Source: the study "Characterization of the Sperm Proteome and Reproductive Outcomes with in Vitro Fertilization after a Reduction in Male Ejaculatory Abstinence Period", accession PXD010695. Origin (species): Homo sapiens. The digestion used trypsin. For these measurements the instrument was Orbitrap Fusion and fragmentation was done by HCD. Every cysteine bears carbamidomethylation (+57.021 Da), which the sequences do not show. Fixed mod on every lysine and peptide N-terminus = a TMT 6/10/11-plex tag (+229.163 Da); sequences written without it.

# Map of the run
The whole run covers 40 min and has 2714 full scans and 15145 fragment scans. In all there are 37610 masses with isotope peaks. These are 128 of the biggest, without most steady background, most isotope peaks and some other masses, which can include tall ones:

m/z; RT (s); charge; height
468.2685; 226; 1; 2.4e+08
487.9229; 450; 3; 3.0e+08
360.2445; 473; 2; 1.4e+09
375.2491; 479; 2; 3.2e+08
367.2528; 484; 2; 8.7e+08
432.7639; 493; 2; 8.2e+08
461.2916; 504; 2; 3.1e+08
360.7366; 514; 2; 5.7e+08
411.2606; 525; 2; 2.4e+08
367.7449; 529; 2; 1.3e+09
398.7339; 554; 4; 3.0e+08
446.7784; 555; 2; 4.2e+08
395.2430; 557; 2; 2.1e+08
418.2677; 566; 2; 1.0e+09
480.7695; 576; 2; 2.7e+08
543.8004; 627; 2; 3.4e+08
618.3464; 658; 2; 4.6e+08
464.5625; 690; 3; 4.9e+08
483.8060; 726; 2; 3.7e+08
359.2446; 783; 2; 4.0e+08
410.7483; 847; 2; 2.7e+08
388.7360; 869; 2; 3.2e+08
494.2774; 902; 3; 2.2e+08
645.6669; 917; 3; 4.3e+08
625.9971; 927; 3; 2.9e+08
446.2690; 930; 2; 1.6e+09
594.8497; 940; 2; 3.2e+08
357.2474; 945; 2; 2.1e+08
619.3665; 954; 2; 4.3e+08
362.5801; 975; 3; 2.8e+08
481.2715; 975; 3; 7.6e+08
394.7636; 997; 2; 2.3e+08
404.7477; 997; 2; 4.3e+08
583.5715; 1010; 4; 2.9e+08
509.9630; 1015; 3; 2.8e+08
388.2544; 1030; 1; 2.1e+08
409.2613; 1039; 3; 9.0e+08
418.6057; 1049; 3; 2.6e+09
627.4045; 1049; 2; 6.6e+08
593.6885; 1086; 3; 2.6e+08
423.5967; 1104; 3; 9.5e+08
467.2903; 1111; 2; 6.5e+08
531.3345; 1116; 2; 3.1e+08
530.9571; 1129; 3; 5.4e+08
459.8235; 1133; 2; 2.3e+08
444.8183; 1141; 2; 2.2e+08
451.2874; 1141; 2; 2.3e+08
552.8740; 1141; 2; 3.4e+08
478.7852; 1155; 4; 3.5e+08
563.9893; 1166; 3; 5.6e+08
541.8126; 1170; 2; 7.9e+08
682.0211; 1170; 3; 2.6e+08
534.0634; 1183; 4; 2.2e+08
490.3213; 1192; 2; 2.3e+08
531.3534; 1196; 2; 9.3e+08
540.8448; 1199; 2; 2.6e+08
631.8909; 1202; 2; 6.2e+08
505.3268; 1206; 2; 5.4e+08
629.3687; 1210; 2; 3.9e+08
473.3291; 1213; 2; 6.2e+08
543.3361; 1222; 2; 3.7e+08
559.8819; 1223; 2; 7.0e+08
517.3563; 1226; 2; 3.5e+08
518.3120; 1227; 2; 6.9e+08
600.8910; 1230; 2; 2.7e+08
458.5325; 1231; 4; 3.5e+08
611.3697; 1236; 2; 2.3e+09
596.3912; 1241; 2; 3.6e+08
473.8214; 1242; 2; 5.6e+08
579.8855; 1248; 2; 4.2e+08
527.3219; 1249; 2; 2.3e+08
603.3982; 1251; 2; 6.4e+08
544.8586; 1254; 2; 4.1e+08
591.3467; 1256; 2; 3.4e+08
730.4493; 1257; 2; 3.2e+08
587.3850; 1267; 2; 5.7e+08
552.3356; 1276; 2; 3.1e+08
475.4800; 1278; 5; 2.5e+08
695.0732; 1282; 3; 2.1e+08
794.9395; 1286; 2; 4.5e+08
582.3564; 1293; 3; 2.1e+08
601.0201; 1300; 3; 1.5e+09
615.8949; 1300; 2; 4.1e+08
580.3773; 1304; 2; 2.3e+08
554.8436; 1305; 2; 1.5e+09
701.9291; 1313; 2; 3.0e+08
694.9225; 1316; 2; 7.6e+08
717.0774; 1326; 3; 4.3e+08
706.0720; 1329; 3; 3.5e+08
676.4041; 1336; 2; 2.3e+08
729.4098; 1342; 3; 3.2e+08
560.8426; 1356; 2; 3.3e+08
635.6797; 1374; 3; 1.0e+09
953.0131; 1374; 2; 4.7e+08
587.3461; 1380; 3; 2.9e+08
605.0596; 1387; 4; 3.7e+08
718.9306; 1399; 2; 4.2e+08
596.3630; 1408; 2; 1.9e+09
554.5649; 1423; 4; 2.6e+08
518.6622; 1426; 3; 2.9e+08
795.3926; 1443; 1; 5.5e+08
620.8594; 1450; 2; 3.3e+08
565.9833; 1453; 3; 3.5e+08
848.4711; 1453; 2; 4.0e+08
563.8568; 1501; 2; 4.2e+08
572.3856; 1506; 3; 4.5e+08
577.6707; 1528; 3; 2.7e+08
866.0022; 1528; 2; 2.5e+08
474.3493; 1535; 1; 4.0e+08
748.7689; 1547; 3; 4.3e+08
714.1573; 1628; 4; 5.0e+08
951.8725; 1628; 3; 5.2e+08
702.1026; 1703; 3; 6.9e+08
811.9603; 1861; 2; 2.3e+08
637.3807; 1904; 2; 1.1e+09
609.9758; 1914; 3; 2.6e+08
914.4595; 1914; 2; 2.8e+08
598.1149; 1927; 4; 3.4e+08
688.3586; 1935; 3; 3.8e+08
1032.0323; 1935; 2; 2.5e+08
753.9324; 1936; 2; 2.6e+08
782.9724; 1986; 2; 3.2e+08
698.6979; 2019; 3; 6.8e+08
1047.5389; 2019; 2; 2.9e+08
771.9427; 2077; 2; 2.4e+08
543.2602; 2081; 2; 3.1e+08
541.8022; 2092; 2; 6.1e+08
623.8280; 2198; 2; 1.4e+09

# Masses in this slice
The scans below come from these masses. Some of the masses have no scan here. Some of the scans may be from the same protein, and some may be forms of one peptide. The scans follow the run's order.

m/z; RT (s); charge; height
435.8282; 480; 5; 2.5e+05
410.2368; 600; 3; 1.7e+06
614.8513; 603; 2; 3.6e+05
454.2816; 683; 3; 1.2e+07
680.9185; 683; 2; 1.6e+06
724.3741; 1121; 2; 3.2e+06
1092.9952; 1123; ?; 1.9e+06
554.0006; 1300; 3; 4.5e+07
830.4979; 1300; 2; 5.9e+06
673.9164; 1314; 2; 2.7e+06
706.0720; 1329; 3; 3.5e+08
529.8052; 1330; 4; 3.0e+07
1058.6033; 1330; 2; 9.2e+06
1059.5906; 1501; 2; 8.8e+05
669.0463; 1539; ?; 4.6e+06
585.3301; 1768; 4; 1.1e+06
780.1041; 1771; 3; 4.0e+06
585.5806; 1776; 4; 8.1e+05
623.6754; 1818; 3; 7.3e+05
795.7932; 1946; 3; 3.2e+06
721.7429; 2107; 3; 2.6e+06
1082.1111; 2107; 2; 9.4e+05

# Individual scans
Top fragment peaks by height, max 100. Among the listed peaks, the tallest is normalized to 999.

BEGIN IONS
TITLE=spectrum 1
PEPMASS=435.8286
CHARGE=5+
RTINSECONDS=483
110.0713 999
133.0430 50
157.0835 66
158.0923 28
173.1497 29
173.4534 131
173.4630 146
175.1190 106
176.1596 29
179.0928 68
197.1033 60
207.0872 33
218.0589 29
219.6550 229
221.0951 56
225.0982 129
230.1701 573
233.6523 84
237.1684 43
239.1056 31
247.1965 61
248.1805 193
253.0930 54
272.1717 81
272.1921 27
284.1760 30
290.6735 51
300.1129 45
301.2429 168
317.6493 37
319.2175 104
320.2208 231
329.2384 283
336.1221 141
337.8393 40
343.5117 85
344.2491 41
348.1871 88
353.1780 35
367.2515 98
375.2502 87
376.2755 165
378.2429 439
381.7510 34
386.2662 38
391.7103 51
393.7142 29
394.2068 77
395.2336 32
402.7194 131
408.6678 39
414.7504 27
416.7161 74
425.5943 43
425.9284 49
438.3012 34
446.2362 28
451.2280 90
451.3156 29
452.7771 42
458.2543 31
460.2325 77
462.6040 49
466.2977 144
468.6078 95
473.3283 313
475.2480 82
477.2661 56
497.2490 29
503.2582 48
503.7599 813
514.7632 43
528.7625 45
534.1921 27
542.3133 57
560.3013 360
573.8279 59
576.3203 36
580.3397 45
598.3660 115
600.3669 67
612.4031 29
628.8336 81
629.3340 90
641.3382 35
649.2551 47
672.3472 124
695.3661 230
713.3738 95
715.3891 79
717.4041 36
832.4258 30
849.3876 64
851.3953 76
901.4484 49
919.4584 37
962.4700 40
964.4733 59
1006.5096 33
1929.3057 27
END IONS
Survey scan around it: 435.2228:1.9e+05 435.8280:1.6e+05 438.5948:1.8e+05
Fragment assignments:
mz,ion
376.28,y1
473.33,y2
237.17,y2(2+)
395.23,y4(2+)
475.25,y5(2+)
1006.51,y6
503.76,y6(2+)
560.30,y7(2+)
628.83,y8(2+)
672.35,y9(2+)
329.24,b1
466.30,b2
233.65,b2(2+)
580.34,b3
290.67,b3(2+)
695.37,b4
348.19,b4(2+)
832.43,b5
416.72,b5(2+)
919.46,b6
460.23,b6(2+)
528.76,b7(2+)
612.40,y3-NH3
901.45,b6-H2O
451.23,b6-H2O(2+)
301.24,a1
438.30,a2
197.10,HS-CO internal
207.09,HS-H2O internal
218.06,GC internal
225.10,HS internal
253.09,DH internal
534.19,GCCR internal
110.07,imm. H
133.04,imm. C(cam)
230.17,intact tag
629.33,y8(2+) iso1
Likeliest peptide: VHNDHSHLGCCRPK - near certain, 99%
Protein: Spermatogenesis-associated protein 6 (SPATA6, Q9NWH7)

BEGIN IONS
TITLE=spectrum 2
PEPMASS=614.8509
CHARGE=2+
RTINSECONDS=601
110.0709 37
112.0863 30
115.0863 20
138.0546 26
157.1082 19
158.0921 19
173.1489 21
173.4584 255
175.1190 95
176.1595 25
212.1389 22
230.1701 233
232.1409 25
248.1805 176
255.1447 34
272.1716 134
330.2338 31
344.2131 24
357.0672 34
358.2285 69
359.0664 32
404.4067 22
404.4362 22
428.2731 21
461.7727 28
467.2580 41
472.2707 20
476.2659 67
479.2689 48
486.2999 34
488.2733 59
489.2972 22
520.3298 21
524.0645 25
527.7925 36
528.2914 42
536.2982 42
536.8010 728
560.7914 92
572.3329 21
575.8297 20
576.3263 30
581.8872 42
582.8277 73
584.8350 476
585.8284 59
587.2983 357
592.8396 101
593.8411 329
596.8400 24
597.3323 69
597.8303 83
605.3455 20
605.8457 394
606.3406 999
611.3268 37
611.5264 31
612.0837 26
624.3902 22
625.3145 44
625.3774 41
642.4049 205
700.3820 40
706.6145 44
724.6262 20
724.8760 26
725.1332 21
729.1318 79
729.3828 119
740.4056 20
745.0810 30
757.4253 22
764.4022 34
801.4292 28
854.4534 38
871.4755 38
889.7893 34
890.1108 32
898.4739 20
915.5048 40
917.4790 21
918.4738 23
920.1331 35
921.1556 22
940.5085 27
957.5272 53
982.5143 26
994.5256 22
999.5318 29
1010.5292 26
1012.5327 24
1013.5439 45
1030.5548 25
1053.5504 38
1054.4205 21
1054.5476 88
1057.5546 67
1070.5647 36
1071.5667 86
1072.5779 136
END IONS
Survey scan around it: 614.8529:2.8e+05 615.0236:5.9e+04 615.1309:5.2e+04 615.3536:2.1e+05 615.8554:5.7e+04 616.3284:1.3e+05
Fragment assignments:
mz,ion
175.12,y1
272.17,y2
428.27,y3
642.40,y5
757.43,y6
871.48,y7
358.23,b1
472.27,b2
587.30,b3
700.38,b4
801.43,b5
957.53,b6
479.27,b6(2+)
527.79,b7(2+)
157.11,y1-H2O
158.09,y1-NH3
255.14,y2-NH3
624.39,y5-H2O
625.38,y5-NH3
740.41,y6-NH3
854.45,y7-NH3
940.51,b6-NH3
330.23,a1
605.85,precursor-H2O(2+)
606.34,precursor-NH3(2+)
112.09,imm. R-NH3
230.17,intact tag
528.29,b7(2+) iso1
Likeliest peptide: QNDLTRPR - near certain, 99%
Protein: AFG1-like ATPase (AFG1L, Q8WV93)

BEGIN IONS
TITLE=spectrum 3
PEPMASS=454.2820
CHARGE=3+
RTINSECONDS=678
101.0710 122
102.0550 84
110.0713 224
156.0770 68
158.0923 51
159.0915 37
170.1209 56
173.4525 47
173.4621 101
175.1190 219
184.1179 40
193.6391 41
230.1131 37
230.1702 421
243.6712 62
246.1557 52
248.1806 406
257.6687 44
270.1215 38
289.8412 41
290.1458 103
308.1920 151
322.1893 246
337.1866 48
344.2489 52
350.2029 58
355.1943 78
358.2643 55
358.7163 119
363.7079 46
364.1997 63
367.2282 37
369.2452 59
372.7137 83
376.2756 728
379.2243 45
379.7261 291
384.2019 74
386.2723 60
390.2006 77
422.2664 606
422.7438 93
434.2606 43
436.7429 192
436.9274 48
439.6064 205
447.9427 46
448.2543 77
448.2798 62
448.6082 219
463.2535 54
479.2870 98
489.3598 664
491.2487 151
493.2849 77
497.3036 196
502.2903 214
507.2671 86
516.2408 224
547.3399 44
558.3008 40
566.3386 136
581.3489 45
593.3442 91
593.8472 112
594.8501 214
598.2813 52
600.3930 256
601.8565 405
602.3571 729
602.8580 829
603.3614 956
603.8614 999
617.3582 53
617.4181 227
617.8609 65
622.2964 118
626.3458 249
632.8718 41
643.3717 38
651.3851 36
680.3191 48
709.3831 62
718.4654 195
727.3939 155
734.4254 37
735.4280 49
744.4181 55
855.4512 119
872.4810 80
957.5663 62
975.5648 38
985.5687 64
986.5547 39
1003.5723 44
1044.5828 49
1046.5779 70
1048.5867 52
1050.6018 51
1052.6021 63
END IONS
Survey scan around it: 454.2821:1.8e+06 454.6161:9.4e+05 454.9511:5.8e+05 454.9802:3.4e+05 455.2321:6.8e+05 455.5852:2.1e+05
Fragment assignments:
mz,ion
376.28,y1
489.36,y2
617.42,y3
718.47,y4
975.56,y6
386.27,b1
193.64,b1(2+)
257.67,b2(2+)
643.37,b3
322.19,b3(2+)
744.42,b4
372.71,b4(2+)
872.48,b5
436.74,b5(2+)
985.57,b6
493.28,b6(2+)
358.26,y1-H2O
600.39,y3-NH3
479.29,y6-H2O(2+)
497.30,b2-NH3
626.35,b3-NH3
727.39,b4-NH3
363.71,b4-H2O(2+)
364.20,b4-NH3(2+)
855.45,b5-NH3
957.57,a6
448.28,precursor-H2O(3+)
448.61,precursor-NH3(3+)
101.07,imm. Q
102.06,imm. E
230.17,intact tag
Likeliest peptide: RQETQLK - near certain, 99%
Protein: Testis-expressed basic protein 1 (TSBP1, Q5SRN2)

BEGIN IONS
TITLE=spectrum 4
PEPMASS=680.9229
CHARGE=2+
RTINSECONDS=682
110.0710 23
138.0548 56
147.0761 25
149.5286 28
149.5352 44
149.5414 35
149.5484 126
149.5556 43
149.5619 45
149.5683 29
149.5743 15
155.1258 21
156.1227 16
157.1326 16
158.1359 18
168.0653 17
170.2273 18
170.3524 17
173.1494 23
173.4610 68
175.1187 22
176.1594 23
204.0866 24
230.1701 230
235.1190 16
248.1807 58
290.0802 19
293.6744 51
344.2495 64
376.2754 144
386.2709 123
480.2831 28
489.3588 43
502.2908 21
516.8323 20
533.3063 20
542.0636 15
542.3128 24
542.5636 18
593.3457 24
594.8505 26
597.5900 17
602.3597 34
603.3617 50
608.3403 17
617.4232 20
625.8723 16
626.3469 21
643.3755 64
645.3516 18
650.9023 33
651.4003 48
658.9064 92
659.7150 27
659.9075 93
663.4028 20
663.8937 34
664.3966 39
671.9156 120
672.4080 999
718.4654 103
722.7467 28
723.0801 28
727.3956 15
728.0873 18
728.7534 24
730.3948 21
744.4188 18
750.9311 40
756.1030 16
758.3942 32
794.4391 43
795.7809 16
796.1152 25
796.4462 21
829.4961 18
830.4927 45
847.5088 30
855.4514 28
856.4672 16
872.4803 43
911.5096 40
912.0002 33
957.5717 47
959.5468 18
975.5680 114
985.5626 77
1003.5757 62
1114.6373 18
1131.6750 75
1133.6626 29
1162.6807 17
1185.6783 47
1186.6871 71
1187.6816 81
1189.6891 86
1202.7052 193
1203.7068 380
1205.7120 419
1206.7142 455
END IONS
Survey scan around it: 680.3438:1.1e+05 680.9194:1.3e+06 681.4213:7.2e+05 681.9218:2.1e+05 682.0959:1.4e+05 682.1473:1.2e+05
The same neutral mass as scan 3, at another charge and at about the same time. Shared peaks include scan 3's b4, b5, b6, y1, y2, y3, y4 and y6.
Fragment assignments:
mz,ion
376.28,y1
489.36,y2
617.42,y3
718.47,y4
847.51,y5
975.57,y6
386.27,b1
643.38,b3
744.42,b4
872.48,b5
985.56,b6
829.50,y5-H2O
626.35,b3-NH3
727.40,b4-NH3
855.45,b5-NH3
957.57,a6
671.92,precursor-H2O(2+)
672.41,precursor-NH3(2+)
230.17,intact tag
Likeliest peptide: RQETQLK - near certain, 99%
Protein: Testis-expressed basic protein 1 (TSBP1, Q5SRN2)

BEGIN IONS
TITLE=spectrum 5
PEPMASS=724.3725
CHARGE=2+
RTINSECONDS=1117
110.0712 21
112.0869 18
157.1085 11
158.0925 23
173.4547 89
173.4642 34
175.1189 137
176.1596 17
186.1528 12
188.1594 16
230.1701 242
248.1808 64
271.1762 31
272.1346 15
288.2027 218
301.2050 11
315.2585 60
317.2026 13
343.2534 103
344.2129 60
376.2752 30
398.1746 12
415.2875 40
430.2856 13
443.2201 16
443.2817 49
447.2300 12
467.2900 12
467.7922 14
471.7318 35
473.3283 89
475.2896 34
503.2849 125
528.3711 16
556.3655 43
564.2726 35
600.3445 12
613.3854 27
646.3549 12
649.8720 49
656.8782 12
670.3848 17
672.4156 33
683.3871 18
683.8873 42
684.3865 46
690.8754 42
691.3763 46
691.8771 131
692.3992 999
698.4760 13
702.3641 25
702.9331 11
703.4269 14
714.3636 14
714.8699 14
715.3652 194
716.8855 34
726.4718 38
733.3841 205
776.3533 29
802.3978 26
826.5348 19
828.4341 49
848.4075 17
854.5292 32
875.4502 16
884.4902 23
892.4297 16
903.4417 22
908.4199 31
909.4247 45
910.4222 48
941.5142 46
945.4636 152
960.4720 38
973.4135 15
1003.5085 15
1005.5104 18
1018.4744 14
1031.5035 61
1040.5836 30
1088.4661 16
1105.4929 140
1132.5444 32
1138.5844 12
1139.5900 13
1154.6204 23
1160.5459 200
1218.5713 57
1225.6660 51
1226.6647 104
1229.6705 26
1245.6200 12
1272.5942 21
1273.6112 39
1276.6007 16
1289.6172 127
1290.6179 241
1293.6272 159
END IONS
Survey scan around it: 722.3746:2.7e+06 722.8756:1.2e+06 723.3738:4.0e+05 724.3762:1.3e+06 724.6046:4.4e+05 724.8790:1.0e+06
Fragment assignments:
mz,ion
175.12,y1
288.20,y2
646.35,y6
733.38,y7
848.41,y8
945.46,y9
1105.49,y10
343.25,b1
503.28,b2
715.37,b4
802.40,b5
903.44,b6
960.47,b7
1031.50,b8
1160.55,b9
157.11,y1-H2O
158.09,y1-NH3
271.18,y2-NH3
1088.47,y10-NH3
315.26,a1
475.29,a2
875.45,a6
1003.51,a8
1132.54,a9
112.09,imm. R-NH3
230.17,intact tag
Likeliest peptide: LCPN(+0.98)STGAEIR - near certain, 99%
Protein: 26S proteasome regulatory subunit 7 (PSMC2, P35998)

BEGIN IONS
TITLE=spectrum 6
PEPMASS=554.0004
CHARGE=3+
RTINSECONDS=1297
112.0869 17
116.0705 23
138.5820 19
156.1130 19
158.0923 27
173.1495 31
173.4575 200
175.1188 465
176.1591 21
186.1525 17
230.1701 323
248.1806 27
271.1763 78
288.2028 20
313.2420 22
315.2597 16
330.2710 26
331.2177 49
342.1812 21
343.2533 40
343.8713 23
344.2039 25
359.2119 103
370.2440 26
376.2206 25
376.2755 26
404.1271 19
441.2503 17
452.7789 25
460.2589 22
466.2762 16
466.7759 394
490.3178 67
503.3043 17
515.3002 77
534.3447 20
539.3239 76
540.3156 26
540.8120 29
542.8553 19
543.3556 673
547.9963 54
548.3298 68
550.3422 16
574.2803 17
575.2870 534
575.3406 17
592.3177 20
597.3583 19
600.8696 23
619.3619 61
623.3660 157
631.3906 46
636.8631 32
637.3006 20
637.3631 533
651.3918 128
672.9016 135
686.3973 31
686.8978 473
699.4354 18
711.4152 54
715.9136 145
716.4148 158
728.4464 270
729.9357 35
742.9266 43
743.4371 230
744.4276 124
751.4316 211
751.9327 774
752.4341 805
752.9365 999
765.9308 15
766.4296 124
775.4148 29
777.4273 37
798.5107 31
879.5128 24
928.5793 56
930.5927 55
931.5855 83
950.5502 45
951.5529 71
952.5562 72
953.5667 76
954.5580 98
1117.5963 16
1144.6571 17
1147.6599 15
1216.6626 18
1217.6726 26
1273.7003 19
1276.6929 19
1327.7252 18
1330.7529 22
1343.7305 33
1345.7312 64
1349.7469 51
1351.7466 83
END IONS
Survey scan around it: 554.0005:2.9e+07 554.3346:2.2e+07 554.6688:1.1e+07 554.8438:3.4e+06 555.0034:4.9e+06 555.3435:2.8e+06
Fragment assignments:
mz,ion
175.12,y1
288.20,y2
534.34,y4
631.39,y5
728.45,y6
543.36,y7(2+)
600.87,y8(2+)
651.39,y9(2+)
359.21,b1
460.26,b2
575.29,b3
466.78,b4(2+)
515.30,b5(2+)
637.36,b7(2+)
686.90,b8(2+)
743.44,b9(2+)
158.09,y1-NH3
271.18,y2-NH3
370.24,y3-NH3
711.42,y6-NH3
331.22,a1
548.00,precursor-H2O(3+)
548.33,precursor-NH3(3+)
342.18,PPF internal
441.25,PPFV internal
699.44,KPPF internal
112.09,imm. R-NH3
230.17,intact tag
Likeliest peptide: ETDKPPFVIR - near certain, 99%
Protein: Spermatogenesis-associated protein 6 (SPATA6, Q9NWH7)

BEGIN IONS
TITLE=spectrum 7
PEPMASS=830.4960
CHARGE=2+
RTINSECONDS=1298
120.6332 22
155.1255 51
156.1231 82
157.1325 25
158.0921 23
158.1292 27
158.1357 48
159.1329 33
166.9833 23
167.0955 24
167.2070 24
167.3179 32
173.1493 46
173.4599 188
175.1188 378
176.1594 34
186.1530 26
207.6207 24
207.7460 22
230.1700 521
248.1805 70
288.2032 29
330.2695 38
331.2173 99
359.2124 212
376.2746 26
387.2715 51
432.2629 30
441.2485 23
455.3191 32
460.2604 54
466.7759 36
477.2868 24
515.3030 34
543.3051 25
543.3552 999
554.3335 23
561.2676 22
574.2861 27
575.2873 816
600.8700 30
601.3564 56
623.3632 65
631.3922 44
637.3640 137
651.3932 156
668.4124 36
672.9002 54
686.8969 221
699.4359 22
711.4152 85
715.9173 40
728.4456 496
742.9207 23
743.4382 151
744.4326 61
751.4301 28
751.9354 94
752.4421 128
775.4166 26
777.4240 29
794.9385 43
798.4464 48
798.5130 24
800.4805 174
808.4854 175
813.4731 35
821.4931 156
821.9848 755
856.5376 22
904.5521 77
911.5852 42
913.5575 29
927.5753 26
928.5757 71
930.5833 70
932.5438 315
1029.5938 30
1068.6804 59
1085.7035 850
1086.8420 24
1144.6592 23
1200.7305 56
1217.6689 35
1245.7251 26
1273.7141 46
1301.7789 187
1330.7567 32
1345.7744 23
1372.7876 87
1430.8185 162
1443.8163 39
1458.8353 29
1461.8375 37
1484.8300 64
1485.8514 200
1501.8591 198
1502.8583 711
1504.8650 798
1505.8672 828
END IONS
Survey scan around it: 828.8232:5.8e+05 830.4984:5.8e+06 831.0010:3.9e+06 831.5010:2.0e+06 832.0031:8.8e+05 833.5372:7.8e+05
The same neutral mass as scan 6, in a different charge state and at about the same time. Shared peaks include scan 6's b9(2+), y1, y2, y5, y6, y7(2+), y8(2+) and y9(2+).
Fragment assignments:
mz,ion
175.12,y1
288.20,y2
387.27,y3
631.39,y5
728.45,y6
1085.70,y7
543.36,y7(2+)
1200.73,y8
600.87,y8(2+)
1301.78,y9
651.39,y9(2+)
359.21,b1
460.26,b2
575.29,b3
932.54,b4
1029.59,b5
515.30,b5(2+)
1273.71,b7
637.36,b7(2+)
1372.79,b8
686.90,b8(2+)
743.44,b9(2+)
158.09,y1-NH3
711.42,y6-NH3
1068.68,y7-NH3
331.22,a1
432.26,a2
904.55,a4
1245.73,a7
821.49,precursor-H2O(2+)
821.98,precursor-NH3(2+)
441.25,PPFV internal
455.32,KP internal
554.33,PPFVI internal
699.44,KPPF internal
230.17,intact tag
Likeliest peptide: ETDKPPFVIR - near certain, 99%
Protein: Spermatogenesis-associated protein 6 (SPATA6, Q9NWH7)

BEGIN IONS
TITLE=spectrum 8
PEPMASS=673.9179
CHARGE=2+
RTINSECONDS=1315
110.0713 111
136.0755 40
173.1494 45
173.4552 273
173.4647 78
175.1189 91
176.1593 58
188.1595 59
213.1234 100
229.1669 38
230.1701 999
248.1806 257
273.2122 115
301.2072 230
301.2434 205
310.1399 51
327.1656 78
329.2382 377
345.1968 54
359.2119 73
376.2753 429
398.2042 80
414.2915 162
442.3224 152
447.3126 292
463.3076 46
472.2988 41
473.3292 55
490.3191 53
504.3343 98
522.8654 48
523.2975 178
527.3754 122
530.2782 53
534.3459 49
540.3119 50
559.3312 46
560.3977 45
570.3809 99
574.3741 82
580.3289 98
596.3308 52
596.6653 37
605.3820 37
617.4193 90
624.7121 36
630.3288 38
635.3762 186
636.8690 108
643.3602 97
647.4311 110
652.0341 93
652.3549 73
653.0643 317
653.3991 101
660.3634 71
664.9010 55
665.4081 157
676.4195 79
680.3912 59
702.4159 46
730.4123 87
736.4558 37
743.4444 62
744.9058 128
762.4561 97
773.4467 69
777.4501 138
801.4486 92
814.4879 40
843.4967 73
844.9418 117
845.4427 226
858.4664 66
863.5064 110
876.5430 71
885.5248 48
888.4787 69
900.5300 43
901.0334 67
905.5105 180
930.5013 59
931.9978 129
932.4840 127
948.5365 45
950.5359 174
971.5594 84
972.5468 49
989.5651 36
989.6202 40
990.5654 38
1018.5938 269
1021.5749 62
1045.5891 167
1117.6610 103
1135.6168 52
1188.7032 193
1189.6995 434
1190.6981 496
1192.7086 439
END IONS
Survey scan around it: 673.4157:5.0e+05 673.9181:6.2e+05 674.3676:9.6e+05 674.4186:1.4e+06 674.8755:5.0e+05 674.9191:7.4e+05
Fragment assignments:
mz,ion
376.28,y1
504.33,y2
617.42,y3
777.45,y4
905.51,y5
1018.59,y6
329.24,b1
442.32,b2
570.38,b3
730.41,b4
843.50,b5
971.56,b6
888.48,y5-NH3
301.24,a1
702.42,a4
665.41,precursor-NH3(2+)
230.17,intact tag
Likeliest peptide: VIQCLQK - near certain, 99%
Protein: AFG1-like ATPase (AFG1L, Q8WV93)

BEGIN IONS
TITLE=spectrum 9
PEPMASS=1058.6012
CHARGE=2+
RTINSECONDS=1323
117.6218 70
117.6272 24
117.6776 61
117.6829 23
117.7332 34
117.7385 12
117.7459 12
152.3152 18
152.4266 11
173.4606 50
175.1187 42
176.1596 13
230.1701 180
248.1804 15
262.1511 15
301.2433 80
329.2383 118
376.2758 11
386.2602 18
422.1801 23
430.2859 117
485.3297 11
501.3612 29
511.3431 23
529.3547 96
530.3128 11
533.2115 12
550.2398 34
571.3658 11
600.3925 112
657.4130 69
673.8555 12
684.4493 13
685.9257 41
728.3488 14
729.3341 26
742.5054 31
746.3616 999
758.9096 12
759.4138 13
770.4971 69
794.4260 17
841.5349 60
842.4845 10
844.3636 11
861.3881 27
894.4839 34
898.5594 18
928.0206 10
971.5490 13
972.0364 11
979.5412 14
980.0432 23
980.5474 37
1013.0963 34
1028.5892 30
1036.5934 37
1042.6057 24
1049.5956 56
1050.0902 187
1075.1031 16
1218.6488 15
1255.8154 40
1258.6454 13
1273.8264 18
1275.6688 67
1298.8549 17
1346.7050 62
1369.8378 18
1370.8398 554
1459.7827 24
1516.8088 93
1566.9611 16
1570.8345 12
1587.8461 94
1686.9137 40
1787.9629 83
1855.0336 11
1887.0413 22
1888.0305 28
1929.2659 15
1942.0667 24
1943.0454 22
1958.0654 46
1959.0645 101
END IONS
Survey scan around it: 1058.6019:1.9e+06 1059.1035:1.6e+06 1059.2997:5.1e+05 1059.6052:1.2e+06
Fragment assignments:
mz,ion
175.12,y1
262.15,y2
422.18,y3
550.24,y4
746.36,y6
861.39,y7
1218.65,y8
1275.67,y9
1346.71,y10
673.86,y10(2+)
1459.78,y11
1516.81,y12
758.91,y12(2+)
1587.85,y13
794.43,y13(2+)
1686.91,y14
1787.96,y15
894.48,y15(2+)
329.24,b1
430.29,b2
529.35,b3
600.39,b4
657.41,b5
770.50,b6
841.53,b7
898.56,b8
1255.82,b9
1370.84,b10
685.93,b10(2+)
1566.96,b12
928.02,b14(2+)
1942.07,b15
971.55,b15(2+)
533.21,y4-NH3
728.35,y6-H2O
729.33,y6-NH3
844.36,y7-NH3
1258.65,y9-NH3
511.34,b3-H2O
301.24,a1
501.36,a3
742.51,a6
1049.60,precursor-H2O(2+)
1050.09,precursor-NH3(2+)
530.31,GKD internal
230.17,intact tag
759.41,y12(2+) iso1
Likeliest peptide: VTVAGLAGKDPVQCSR - near certain, 99%
Protein: Parkinson disease protein 7 (PARK7, Q99497)

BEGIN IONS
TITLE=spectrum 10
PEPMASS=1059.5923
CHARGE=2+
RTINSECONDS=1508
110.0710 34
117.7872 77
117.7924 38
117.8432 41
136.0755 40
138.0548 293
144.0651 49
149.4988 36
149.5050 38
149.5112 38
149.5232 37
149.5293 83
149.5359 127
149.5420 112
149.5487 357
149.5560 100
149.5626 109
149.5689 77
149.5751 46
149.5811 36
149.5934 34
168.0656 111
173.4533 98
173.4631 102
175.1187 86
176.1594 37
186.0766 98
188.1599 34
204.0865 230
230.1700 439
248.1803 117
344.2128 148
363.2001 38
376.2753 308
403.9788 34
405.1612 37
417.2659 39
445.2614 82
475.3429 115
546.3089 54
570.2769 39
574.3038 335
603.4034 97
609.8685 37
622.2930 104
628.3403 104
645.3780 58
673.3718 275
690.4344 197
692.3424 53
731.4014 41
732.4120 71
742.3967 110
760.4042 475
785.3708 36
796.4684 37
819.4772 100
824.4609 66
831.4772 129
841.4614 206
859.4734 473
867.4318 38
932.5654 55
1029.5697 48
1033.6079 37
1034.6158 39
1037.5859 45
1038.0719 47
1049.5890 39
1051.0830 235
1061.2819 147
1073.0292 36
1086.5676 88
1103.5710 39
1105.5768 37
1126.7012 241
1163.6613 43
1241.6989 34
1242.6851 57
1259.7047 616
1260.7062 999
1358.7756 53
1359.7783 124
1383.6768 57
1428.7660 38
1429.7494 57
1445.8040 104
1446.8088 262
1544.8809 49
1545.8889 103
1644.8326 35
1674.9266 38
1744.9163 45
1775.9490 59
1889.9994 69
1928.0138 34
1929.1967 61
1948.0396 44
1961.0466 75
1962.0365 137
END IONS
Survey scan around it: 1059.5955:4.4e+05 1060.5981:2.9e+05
Fragment assignments:
mz,ion
376.28,y1
475.34,y2
603.40,y3
690.43,y4
819.48,y5
932.57,y6
1033.61,y7
1259.70,y9
1358.78,y10
1445.80,y11
1544.88,y12
344.21,b1
445.26,b2
574.30,b3
673.37,b4
760.40,b5
859.47,b6
1241.70,y9-H2O
1242.69,y9-NH3
742.40,b5-H2O
841.46,b6-H2O
417.27,a2
546.31,a3
645.38,a4
732.41,a5
831.48,a6
1051.08,precursor-NH3(2+)
570.28,PETLE internal
230.17,intact tag
1034.62,y7 iso1
Likeliest peptide: NTEVSVPETLESQVK - near certain, 99%
Protein: Testis-expressed basic protein 1 (TSBP1, Q5SRN2)

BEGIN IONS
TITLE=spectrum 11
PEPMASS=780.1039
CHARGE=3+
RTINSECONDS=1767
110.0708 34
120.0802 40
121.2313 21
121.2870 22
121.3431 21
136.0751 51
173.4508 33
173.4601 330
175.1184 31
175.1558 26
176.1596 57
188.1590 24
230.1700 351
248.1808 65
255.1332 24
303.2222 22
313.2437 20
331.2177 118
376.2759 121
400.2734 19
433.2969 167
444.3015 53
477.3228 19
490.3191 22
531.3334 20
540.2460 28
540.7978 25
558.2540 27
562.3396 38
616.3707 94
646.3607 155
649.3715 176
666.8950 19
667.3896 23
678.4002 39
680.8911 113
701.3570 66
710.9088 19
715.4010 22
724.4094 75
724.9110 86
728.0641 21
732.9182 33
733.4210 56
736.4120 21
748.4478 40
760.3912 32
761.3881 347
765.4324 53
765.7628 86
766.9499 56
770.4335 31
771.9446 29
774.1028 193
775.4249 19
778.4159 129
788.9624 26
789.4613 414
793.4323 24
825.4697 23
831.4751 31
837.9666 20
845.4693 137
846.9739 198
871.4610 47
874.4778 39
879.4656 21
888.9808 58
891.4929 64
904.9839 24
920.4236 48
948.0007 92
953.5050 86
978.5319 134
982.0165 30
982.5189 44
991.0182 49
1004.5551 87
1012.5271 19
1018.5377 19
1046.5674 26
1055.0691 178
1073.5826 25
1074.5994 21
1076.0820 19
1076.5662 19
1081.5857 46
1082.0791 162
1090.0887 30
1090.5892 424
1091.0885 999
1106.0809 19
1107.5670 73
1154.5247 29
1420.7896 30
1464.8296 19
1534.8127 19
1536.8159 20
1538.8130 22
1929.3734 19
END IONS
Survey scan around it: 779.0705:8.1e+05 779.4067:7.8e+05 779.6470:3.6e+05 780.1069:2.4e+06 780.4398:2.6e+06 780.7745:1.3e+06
Fragment assignments:
mz,ion
376.28,y1
433.30,y2
562.34,y3
649.37,y4
778.42,y5
891.49,y6
978.53,y7
1107.57,y8
1464.83,y9
732.92,y9(2+)
789.46,y10(2+)
846.97,y11(2+)
948.00,y13(2+)
1004.56,y14(2+)
331.22,b1
444.30,b2
531.33,b3
646.36,b4
761.39,b5
874.48,b6
616.37,b7(2+)
680.89,b8(2+)
724.41,b9(2+)
845.47,b11(2+)
888.98,b12(2+)
953.51,b13(2+)
982.02,b14(2+)
837.97,y11-H2O(2+)
715.40,b9-H2O(2+)
771.94,b10-H2O(2+)
303.22,a1
774.10,precursor-H2O(3+)
230.17,intact tag
724.91,b9(2+) iso1
733.42,y9(2+) iso1
982.52,b14(2+) iso1
Likeliest peptide: TLSDDIKESLESEGK - near certain, 99%
Protein: Arginyl-tRNA--protein transferase 1 (ATE1, O95260)

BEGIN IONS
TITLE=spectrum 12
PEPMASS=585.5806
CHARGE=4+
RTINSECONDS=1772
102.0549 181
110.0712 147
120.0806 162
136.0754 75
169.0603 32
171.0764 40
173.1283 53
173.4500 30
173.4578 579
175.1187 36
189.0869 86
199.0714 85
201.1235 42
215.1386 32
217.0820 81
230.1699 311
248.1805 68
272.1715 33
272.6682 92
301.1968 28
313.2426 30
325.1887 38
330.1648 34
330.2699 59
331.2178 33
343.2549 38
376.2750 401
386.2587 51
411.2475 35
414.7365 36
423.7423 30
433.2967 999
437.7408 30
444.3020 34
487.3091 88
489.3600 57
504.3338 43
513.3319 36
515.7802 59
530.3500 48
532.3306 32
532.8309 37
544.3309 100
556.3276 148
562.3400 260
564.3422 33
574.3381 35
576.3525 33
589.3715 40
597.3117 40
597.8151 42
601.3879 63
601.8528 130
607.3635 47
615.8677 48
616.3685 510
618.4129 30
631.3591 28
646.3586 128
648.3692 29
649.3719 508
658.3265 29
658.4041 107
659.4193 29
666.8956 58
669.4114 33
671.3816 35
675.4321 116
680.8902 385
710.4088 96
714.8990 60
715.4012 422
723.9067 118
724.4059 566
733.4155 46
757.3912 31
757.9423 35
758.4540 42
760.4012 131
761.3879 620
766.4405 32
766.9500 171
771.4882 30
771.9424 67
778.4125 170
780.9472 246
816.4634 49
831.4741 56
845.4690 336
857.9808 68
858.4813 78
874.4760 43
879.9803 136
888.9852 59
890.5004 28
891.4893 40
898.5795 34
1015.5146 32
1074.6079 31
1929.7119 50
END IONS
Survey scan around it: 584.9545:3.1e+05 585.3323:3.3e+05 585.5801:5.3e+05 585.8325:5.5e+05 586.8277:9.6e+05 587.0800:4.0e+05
Fragment assignments:
mz,ion
376.28,y1
433.30,y2
562.34,y3
649.37,y4
325.19,y4(2+)
778.41,y5
331.22,b1
444.30,b2
646.36,b4
761.39,b5
874.48,b6
616.37,b7(2+)
680.89,b8(2+)
724.41,b9(2+)
780.95,b10(2+)
845.47,b11(2+)
888.99,b12(2+)
544.33,y3-H2O
272.67,y3-H2O(2+)
631.36,y4-H2O
760.40,y5-H2O
437.74,y6-NH3(2+)
723.91,y9-H2O(2+)
607.36,b7-H2O(2+)
715.40,b9-H2O(2+)
771.94,b10-H2O(2+)
879.98,b12-H2O(2+)
173.13,LS-CO internal
189.09,ES-CO internal
199.07,ES-H2O internal
201.12,LS internal
217.08,ES internal
330.16,ESL internal
487.31,KE internal
556.33,KES-H2O internal
574.34,KES internal
102.05,imm. E
230.17,intact tag
Likeliest peptide: TLSDDIKESLESEGK picked at isotope +1 - near certain, 99%
Protein: Arginyl-tRNA--protein transferase 1 (ATE1, O95260)

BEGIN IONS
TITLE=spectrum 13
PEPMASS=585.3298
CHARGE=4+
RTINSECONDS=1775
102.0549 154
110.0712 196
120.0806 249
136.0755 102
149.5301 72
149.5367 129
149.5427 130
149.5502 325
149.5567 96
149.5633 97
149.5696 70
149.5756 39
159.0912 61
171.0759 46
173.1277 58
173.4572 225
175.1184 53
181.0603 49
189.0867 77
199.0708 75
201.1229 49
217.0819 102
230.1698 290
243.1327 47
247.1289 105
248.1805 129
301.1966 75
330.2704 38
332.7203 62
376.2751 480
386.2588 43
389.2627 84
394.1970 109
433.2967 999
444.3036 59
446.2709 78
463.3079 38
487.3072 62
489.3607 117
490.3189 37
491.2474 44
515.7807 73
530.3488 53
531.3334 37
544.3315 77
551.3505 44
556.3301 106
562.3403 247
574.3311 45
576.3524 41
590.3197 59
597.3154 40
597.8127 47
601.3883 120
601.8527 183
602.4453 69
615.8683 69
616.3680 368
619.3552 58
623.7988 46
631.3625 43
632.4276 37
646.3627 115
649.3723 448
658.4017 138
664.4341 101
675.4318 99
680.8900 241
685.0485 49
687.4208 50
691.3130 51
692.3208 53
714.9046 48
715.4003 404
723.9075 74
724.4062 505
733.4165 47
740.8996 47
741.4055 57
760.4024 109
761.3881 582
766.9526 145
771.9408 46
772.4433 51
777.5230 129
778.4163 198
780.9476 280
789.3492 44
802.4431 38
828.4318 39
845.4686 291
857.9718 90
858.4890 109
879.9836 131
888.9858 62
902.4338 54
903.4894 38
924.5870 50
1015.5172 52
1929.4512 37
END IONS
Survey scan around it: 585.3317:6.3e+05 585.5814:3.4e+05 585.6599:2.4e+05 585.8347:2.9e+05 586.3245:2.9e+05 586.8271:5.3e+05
The same neutral mass as scan 11, at another charge and at about the same time. Shared peaks include scan 11's b9(2+), b11(2+), b12(2+), y1, y2, y3, y4 and y5.
Fragment assignments:
mz,ion
376.28,y1
433.30,y2
562.34,y3
649.37,y4
778.42,y5
444.30,b2
531.33,b3
646.36,b4
761.39,b5
616.37,b7(2+)
680.89,b8(2+)
724.41,b9(2+)
780.95,b10(2+)
845.47,b11(2+)
888.99,b12(2+)
544.33,y3-H2O
631.36,y4-H2O
760.40,y5-H2O
723.91,y9-H2O(2+)
715.40,b9-H2O(2+)
771.94,b10-H2O(2+)
879.98,b12-H2O(2+)
173.13,LS-CO internal
189.09,ES-CO internal
199.07,ES-H2O internal
201.12,LS internal
217.08,ES internal
243.13,LE internal
487.31,KE internal
687.42,IKES internal
102.05,imm. E
230.17,intact tag
772.44,b10-H2O(2+) iso1
Likeliest peptide: TLSDDIKESLESEGK - near certain, 99%
Protein: Arginyl-tRNA--protein transferase 1 (ATE1, O95260)

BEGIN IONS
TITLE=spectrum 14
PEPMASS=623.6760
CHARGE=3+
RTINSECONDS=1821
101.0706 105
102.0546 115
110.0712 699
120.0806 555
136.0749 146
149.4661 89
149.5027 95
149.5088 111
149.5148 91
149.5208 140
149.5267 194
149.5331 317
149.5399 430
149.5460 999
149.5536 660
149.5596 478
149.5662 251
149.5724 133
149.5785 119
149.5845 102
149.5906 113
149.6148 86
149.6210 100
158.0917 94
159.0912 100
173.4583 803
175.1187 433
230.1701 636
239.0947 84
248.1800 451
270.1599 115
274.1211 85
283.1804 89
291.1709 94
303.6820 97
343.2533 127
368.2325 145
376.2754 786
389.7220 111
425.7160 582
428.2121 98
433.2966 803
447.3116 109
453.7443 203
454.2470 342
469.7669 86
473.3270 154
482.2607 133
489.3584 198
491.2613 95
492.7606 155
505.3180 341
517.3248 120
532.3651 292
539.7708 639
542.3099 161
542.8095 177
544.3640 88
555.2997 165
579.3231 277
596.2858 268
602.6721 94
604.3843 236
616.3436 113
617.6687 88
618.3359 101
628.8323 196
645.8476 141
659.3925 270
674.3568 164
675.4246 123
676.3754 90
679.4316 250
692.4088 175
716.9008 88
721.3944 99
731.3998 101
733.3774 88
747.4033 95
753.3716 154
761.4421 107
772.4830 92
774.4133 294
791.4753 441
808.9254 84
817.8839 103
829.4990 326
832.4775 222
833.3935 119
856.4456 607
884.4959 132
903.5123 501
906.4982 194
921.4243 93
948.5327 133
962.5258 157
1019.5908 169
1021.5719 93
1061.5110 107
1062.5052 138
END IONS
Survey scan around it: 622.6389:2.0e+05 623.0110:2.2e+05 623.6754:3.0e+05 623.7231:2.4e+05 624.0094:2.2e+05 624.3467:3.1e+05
Fragment assignments:
mz,ion
175.12,y1
579.32,y5
692.41,y6
791.48,y7
906.50,y8
1019.59,y9
303.68,b3(2+)
425.72,b5(2+)
482.26,b6(2+)
539.77,b7(2+)
645.85,b9(2+)
674.36,b10(2+)
774.41,b12(2+)
158.09,y1-NH3
833.39,b5-NH3
1061.51,b7-NH3
617.67,precursor-H2O(3+)
102.05,imm. E
120.08,imm. F
136.07,imm. Y
230.17,intact tag
1062.51,b7-NH3 iso1
Likeliest peptide: YGREDLDVLGLSFR - near certain, 99%
Protein: Beta-arrestin-2 (ARRB2, P32121)
Likely interfering peptide: LGSTAIGIQTSEGVCLAVEK [z=4] - y1 376.28, y2 505.32, y3 604.38, b5 659.39, y4 675.42, b7 829.50, y6 948.53

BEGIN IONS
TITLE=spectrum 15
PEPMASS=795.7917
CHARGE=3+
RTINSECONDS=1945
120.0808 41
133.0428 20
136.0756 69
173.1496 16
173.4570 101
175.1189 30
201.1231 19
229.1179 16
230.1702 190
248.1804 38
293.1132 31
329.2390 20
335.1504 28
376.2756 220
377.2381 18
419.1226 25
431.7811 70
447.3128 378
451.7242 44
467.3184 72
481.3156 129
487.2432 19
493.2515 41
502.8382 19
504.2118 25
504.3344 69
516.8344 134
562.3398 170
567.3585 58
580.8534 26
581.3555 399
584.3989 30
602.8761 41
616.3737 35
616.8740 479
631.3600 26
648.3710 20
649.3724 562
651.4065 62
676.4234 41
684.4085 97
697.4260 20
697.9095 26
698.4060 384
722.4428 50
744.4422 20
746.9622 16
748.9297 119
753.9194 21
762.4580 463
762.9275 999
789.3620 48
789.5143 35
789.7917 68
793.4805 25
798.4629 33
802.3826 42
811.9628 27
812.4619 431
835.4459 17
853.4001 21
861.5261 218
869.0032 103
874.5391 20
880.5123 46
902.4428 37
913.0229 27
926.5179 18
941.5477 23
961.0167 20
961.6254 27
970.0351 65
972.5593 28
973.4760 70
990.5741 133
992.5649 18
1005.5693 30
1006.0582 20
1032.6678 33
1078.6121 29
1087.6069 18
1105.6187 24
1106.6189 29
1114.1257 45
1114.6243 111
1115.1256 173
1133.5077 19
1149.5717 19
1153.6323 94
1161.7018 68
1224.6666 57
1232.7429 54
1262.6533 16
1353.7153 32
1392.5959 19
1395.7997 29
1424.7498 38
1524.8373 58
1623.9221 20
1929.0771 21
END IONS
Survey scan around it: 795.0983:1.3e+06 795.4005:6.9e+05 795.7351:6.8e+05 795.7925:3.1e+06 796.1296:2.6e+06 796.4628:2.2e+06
Fragment assignments:
mz,ion
376.28,y1
447.31,y2
562.34,y3
649.37,y4
762.46,y5
861.53,y6
990.57,y7
1153.63,y8
1224.67,y9
1353.72,y10
1424.75,y11
377.24,b1
431.78,b3(2+)
961.63,b4
481.32,b4(2+)
1032.67,b5
516.83,b5(2+)
1161.70,b6
581.36,b6(2+)
1232.74,b7
616.87,b7(2+)
1395.80,b8
698.41,b8(2+)
1524.84,b9
762.93,b9(2+)
1623.92,b10
812.46,b10(2+)
869.00,b11(2+)
970.04,b13(2+)
631.36,y4-H2O
744.44,y5-H2O
972.56,y7-H2O
753.92,b9-H2O(2+)
789.79,precursor-H2O(3+)
201.12,LS internal
229.12,EV internal
293.11,YE internal
120.08,imm. F
136.08,imm. Y
230.17,intact tag
Likeliest peptide: FKQVAEAYEVLSDAK - near certain, 99%
Protein: DnaJ homolog subfamily B member 6 (DNAJB6, O75190) (or a close relative)
Likely interfering peptide: MCGPNLACEELSAAFQK [z=3] - y2 504.33, y3 651.41, y4 722.44, b5 789.36, y5 793.48, y6 880.51, b6 902.44, b7 973.48, b8 1133.51

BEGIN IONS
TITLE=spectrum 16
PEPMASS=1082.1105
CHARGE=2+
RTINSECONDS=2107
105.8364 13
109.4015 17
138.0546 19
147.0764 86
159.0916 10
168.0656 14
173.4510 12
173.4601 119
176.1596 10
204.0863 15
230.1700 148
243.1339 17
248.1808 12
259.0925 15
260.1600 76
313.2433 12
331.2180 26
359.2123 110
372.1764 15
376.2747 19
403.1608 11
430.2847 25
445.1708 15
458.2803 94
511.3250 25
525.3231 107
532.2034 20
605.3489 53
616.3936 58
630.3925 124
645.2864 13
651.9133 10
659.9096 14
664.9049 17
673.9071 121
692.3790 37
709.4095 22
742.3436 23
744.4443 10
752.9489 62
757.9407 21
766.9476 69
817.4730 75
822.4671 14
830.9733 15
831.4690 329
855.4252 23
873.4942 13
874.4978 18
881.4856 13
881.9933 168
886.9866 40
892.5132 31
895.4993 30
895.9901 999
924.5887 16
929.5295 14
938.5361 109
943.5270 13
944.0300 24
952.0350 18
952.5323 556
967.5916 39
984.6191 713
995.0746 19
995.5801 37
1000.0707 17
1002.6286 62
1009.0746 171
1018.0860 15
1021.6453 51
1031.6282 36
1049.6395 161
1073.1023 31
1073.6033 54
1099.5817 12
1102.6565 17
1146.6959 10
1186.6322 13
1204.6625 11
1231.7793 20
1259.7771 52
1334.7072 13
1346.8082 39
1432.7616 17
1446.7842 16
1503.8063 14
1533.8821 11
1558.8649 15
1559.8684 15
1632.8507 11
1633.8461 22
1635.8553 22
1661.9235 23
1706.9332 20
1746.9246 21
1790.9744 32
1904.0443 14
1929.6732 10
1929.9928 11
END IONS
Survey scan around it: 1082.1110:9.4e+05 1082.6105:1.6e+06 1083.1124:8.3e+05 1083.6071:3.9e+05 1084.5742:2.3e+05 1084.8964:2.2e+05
Fragment assignments:
mz,ion
147.08,y1
260.16,y2
1558.86,y11
359.21,b1
458.28,b2
605.35,b3
692.38,b4
1049.64,b5
1146.70,b6
1259.78,b7
630.39,b7(2+)
1346.81,b8
673.91,b8(2+)
766.95,b9(2+)
1661.92,b10
831.47,b10(2+)
1790.97,b11
895.99,b11(2+)
1904.04,b12
952.53,b12(2+)
1009.07,b13(2+)
243.13,y2-NH3
1031.63,b5-H2O
664.90,b8-H2O(2+)
757.94,b9-H2O(2+)
822.47,b10-H2O(2+)
886.99,b11-H2O(2+)
943.53,b12-H2O(2+)
1000.07,b13-H2O(2+)
331.22,a1
430.28,a2
1021.65,a5
1231.78,a7
1073.10,precursor-H2O(2+)
1073.60,precursor-NH3(2+)
259.09,EE internal
372.18,EEL internal
403.16,SWE internal
445.17,WEE internal
532.20,SWEE internal
742.34,PISWEE internal
159.09,imm. W
230.17,intact tag
944.03,b12-H2O(2+) iso1
1559.87,y11 iso1
Likeliest peptide: EVFSKPISWEELLQ - near certain, 99%
Protein: Striatin-interacting protein 1 (STRIP1, Q5VSL9)

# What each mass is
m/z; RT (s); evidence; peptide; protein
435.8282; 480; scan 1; VHNDHSHLGCCRPK; SPATA6
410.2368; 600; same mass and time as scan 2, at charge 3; QNDLTRPR; AFG1L
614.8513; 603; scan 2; QNDLTRPR; AFG1L
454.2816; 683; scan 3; RQETQLK; TSBP1
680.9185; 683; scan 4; RQETQLK; TSBP1
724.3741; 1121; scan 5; LCPN(+0.98)STGAEIR; PSMC2
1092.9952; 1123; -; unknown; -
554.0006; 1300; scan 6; ETDKPPFVIR; SPATA6
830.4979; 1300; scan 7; ETDKPPFVIR; SPATA6
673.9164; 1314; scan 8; VIQCLQK; AFG1L
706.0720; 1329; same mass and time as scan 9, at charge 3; VTVAGLAGKDPVQCSR; PARK7
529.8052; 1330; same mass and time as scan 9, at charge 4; VTVAGLAGKDPVQCSR; PARK7
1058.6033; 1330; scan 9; VTVAGLAGKDPVQCSR; PARK7
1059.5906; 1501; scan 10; NTEVSVPETLESQVK; TSBP1
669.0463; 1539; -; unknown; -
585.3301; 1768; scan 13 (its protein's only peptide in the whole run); TLSDDIKESLESEGK; ATE1 (rests on one peptide)
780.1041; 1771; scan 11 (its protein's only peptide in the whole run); TLSDDIKESLESEGK; ATE1 (rests on one peptide)
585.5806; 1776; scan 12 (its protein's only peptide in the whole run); TLSDDIKESLESEGK picked at isotope +1; ATE1 (rests on one peptide)
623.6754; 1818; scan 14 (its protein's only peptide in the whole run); YGREDLDVLGLSFR; ARRB2 (rests on one peptide)
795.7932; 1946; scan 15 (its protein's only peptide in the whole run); FKQVAEAYEVLSDAK; DNAJB6 (or a close relative) (rests on one peptide)
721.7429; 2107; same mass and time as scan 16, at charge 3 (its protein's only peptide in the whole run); EVFSKPISWEELLQ; STRIP1 (rests on one peptide)
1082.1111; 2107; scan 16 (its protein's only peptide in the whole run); EVFSKPISWEELLQ; STRIP1 (rests on one peptide)

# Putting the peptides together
- Scans 1, 6 and 7: 2 peptides of Spermatogenesis-associated protein 6 (SPATA6, Q9NWH7). These scans cover residues 250-259 and 287-300 of its 488 residues.
- Scans 2 and 8: 2 peptides of AFG1-like ATPase (AFG1L, Q8WV93). These scans cover residues 97-103 and 318-325 of its 481 residues.
- Scans 3, 4 and 10: 2 peptides of Testis-expressed basic protein 1 (TSBP1, Q5SRN2). These scans cover residues 303-309 and 460-474 of its 563 residues.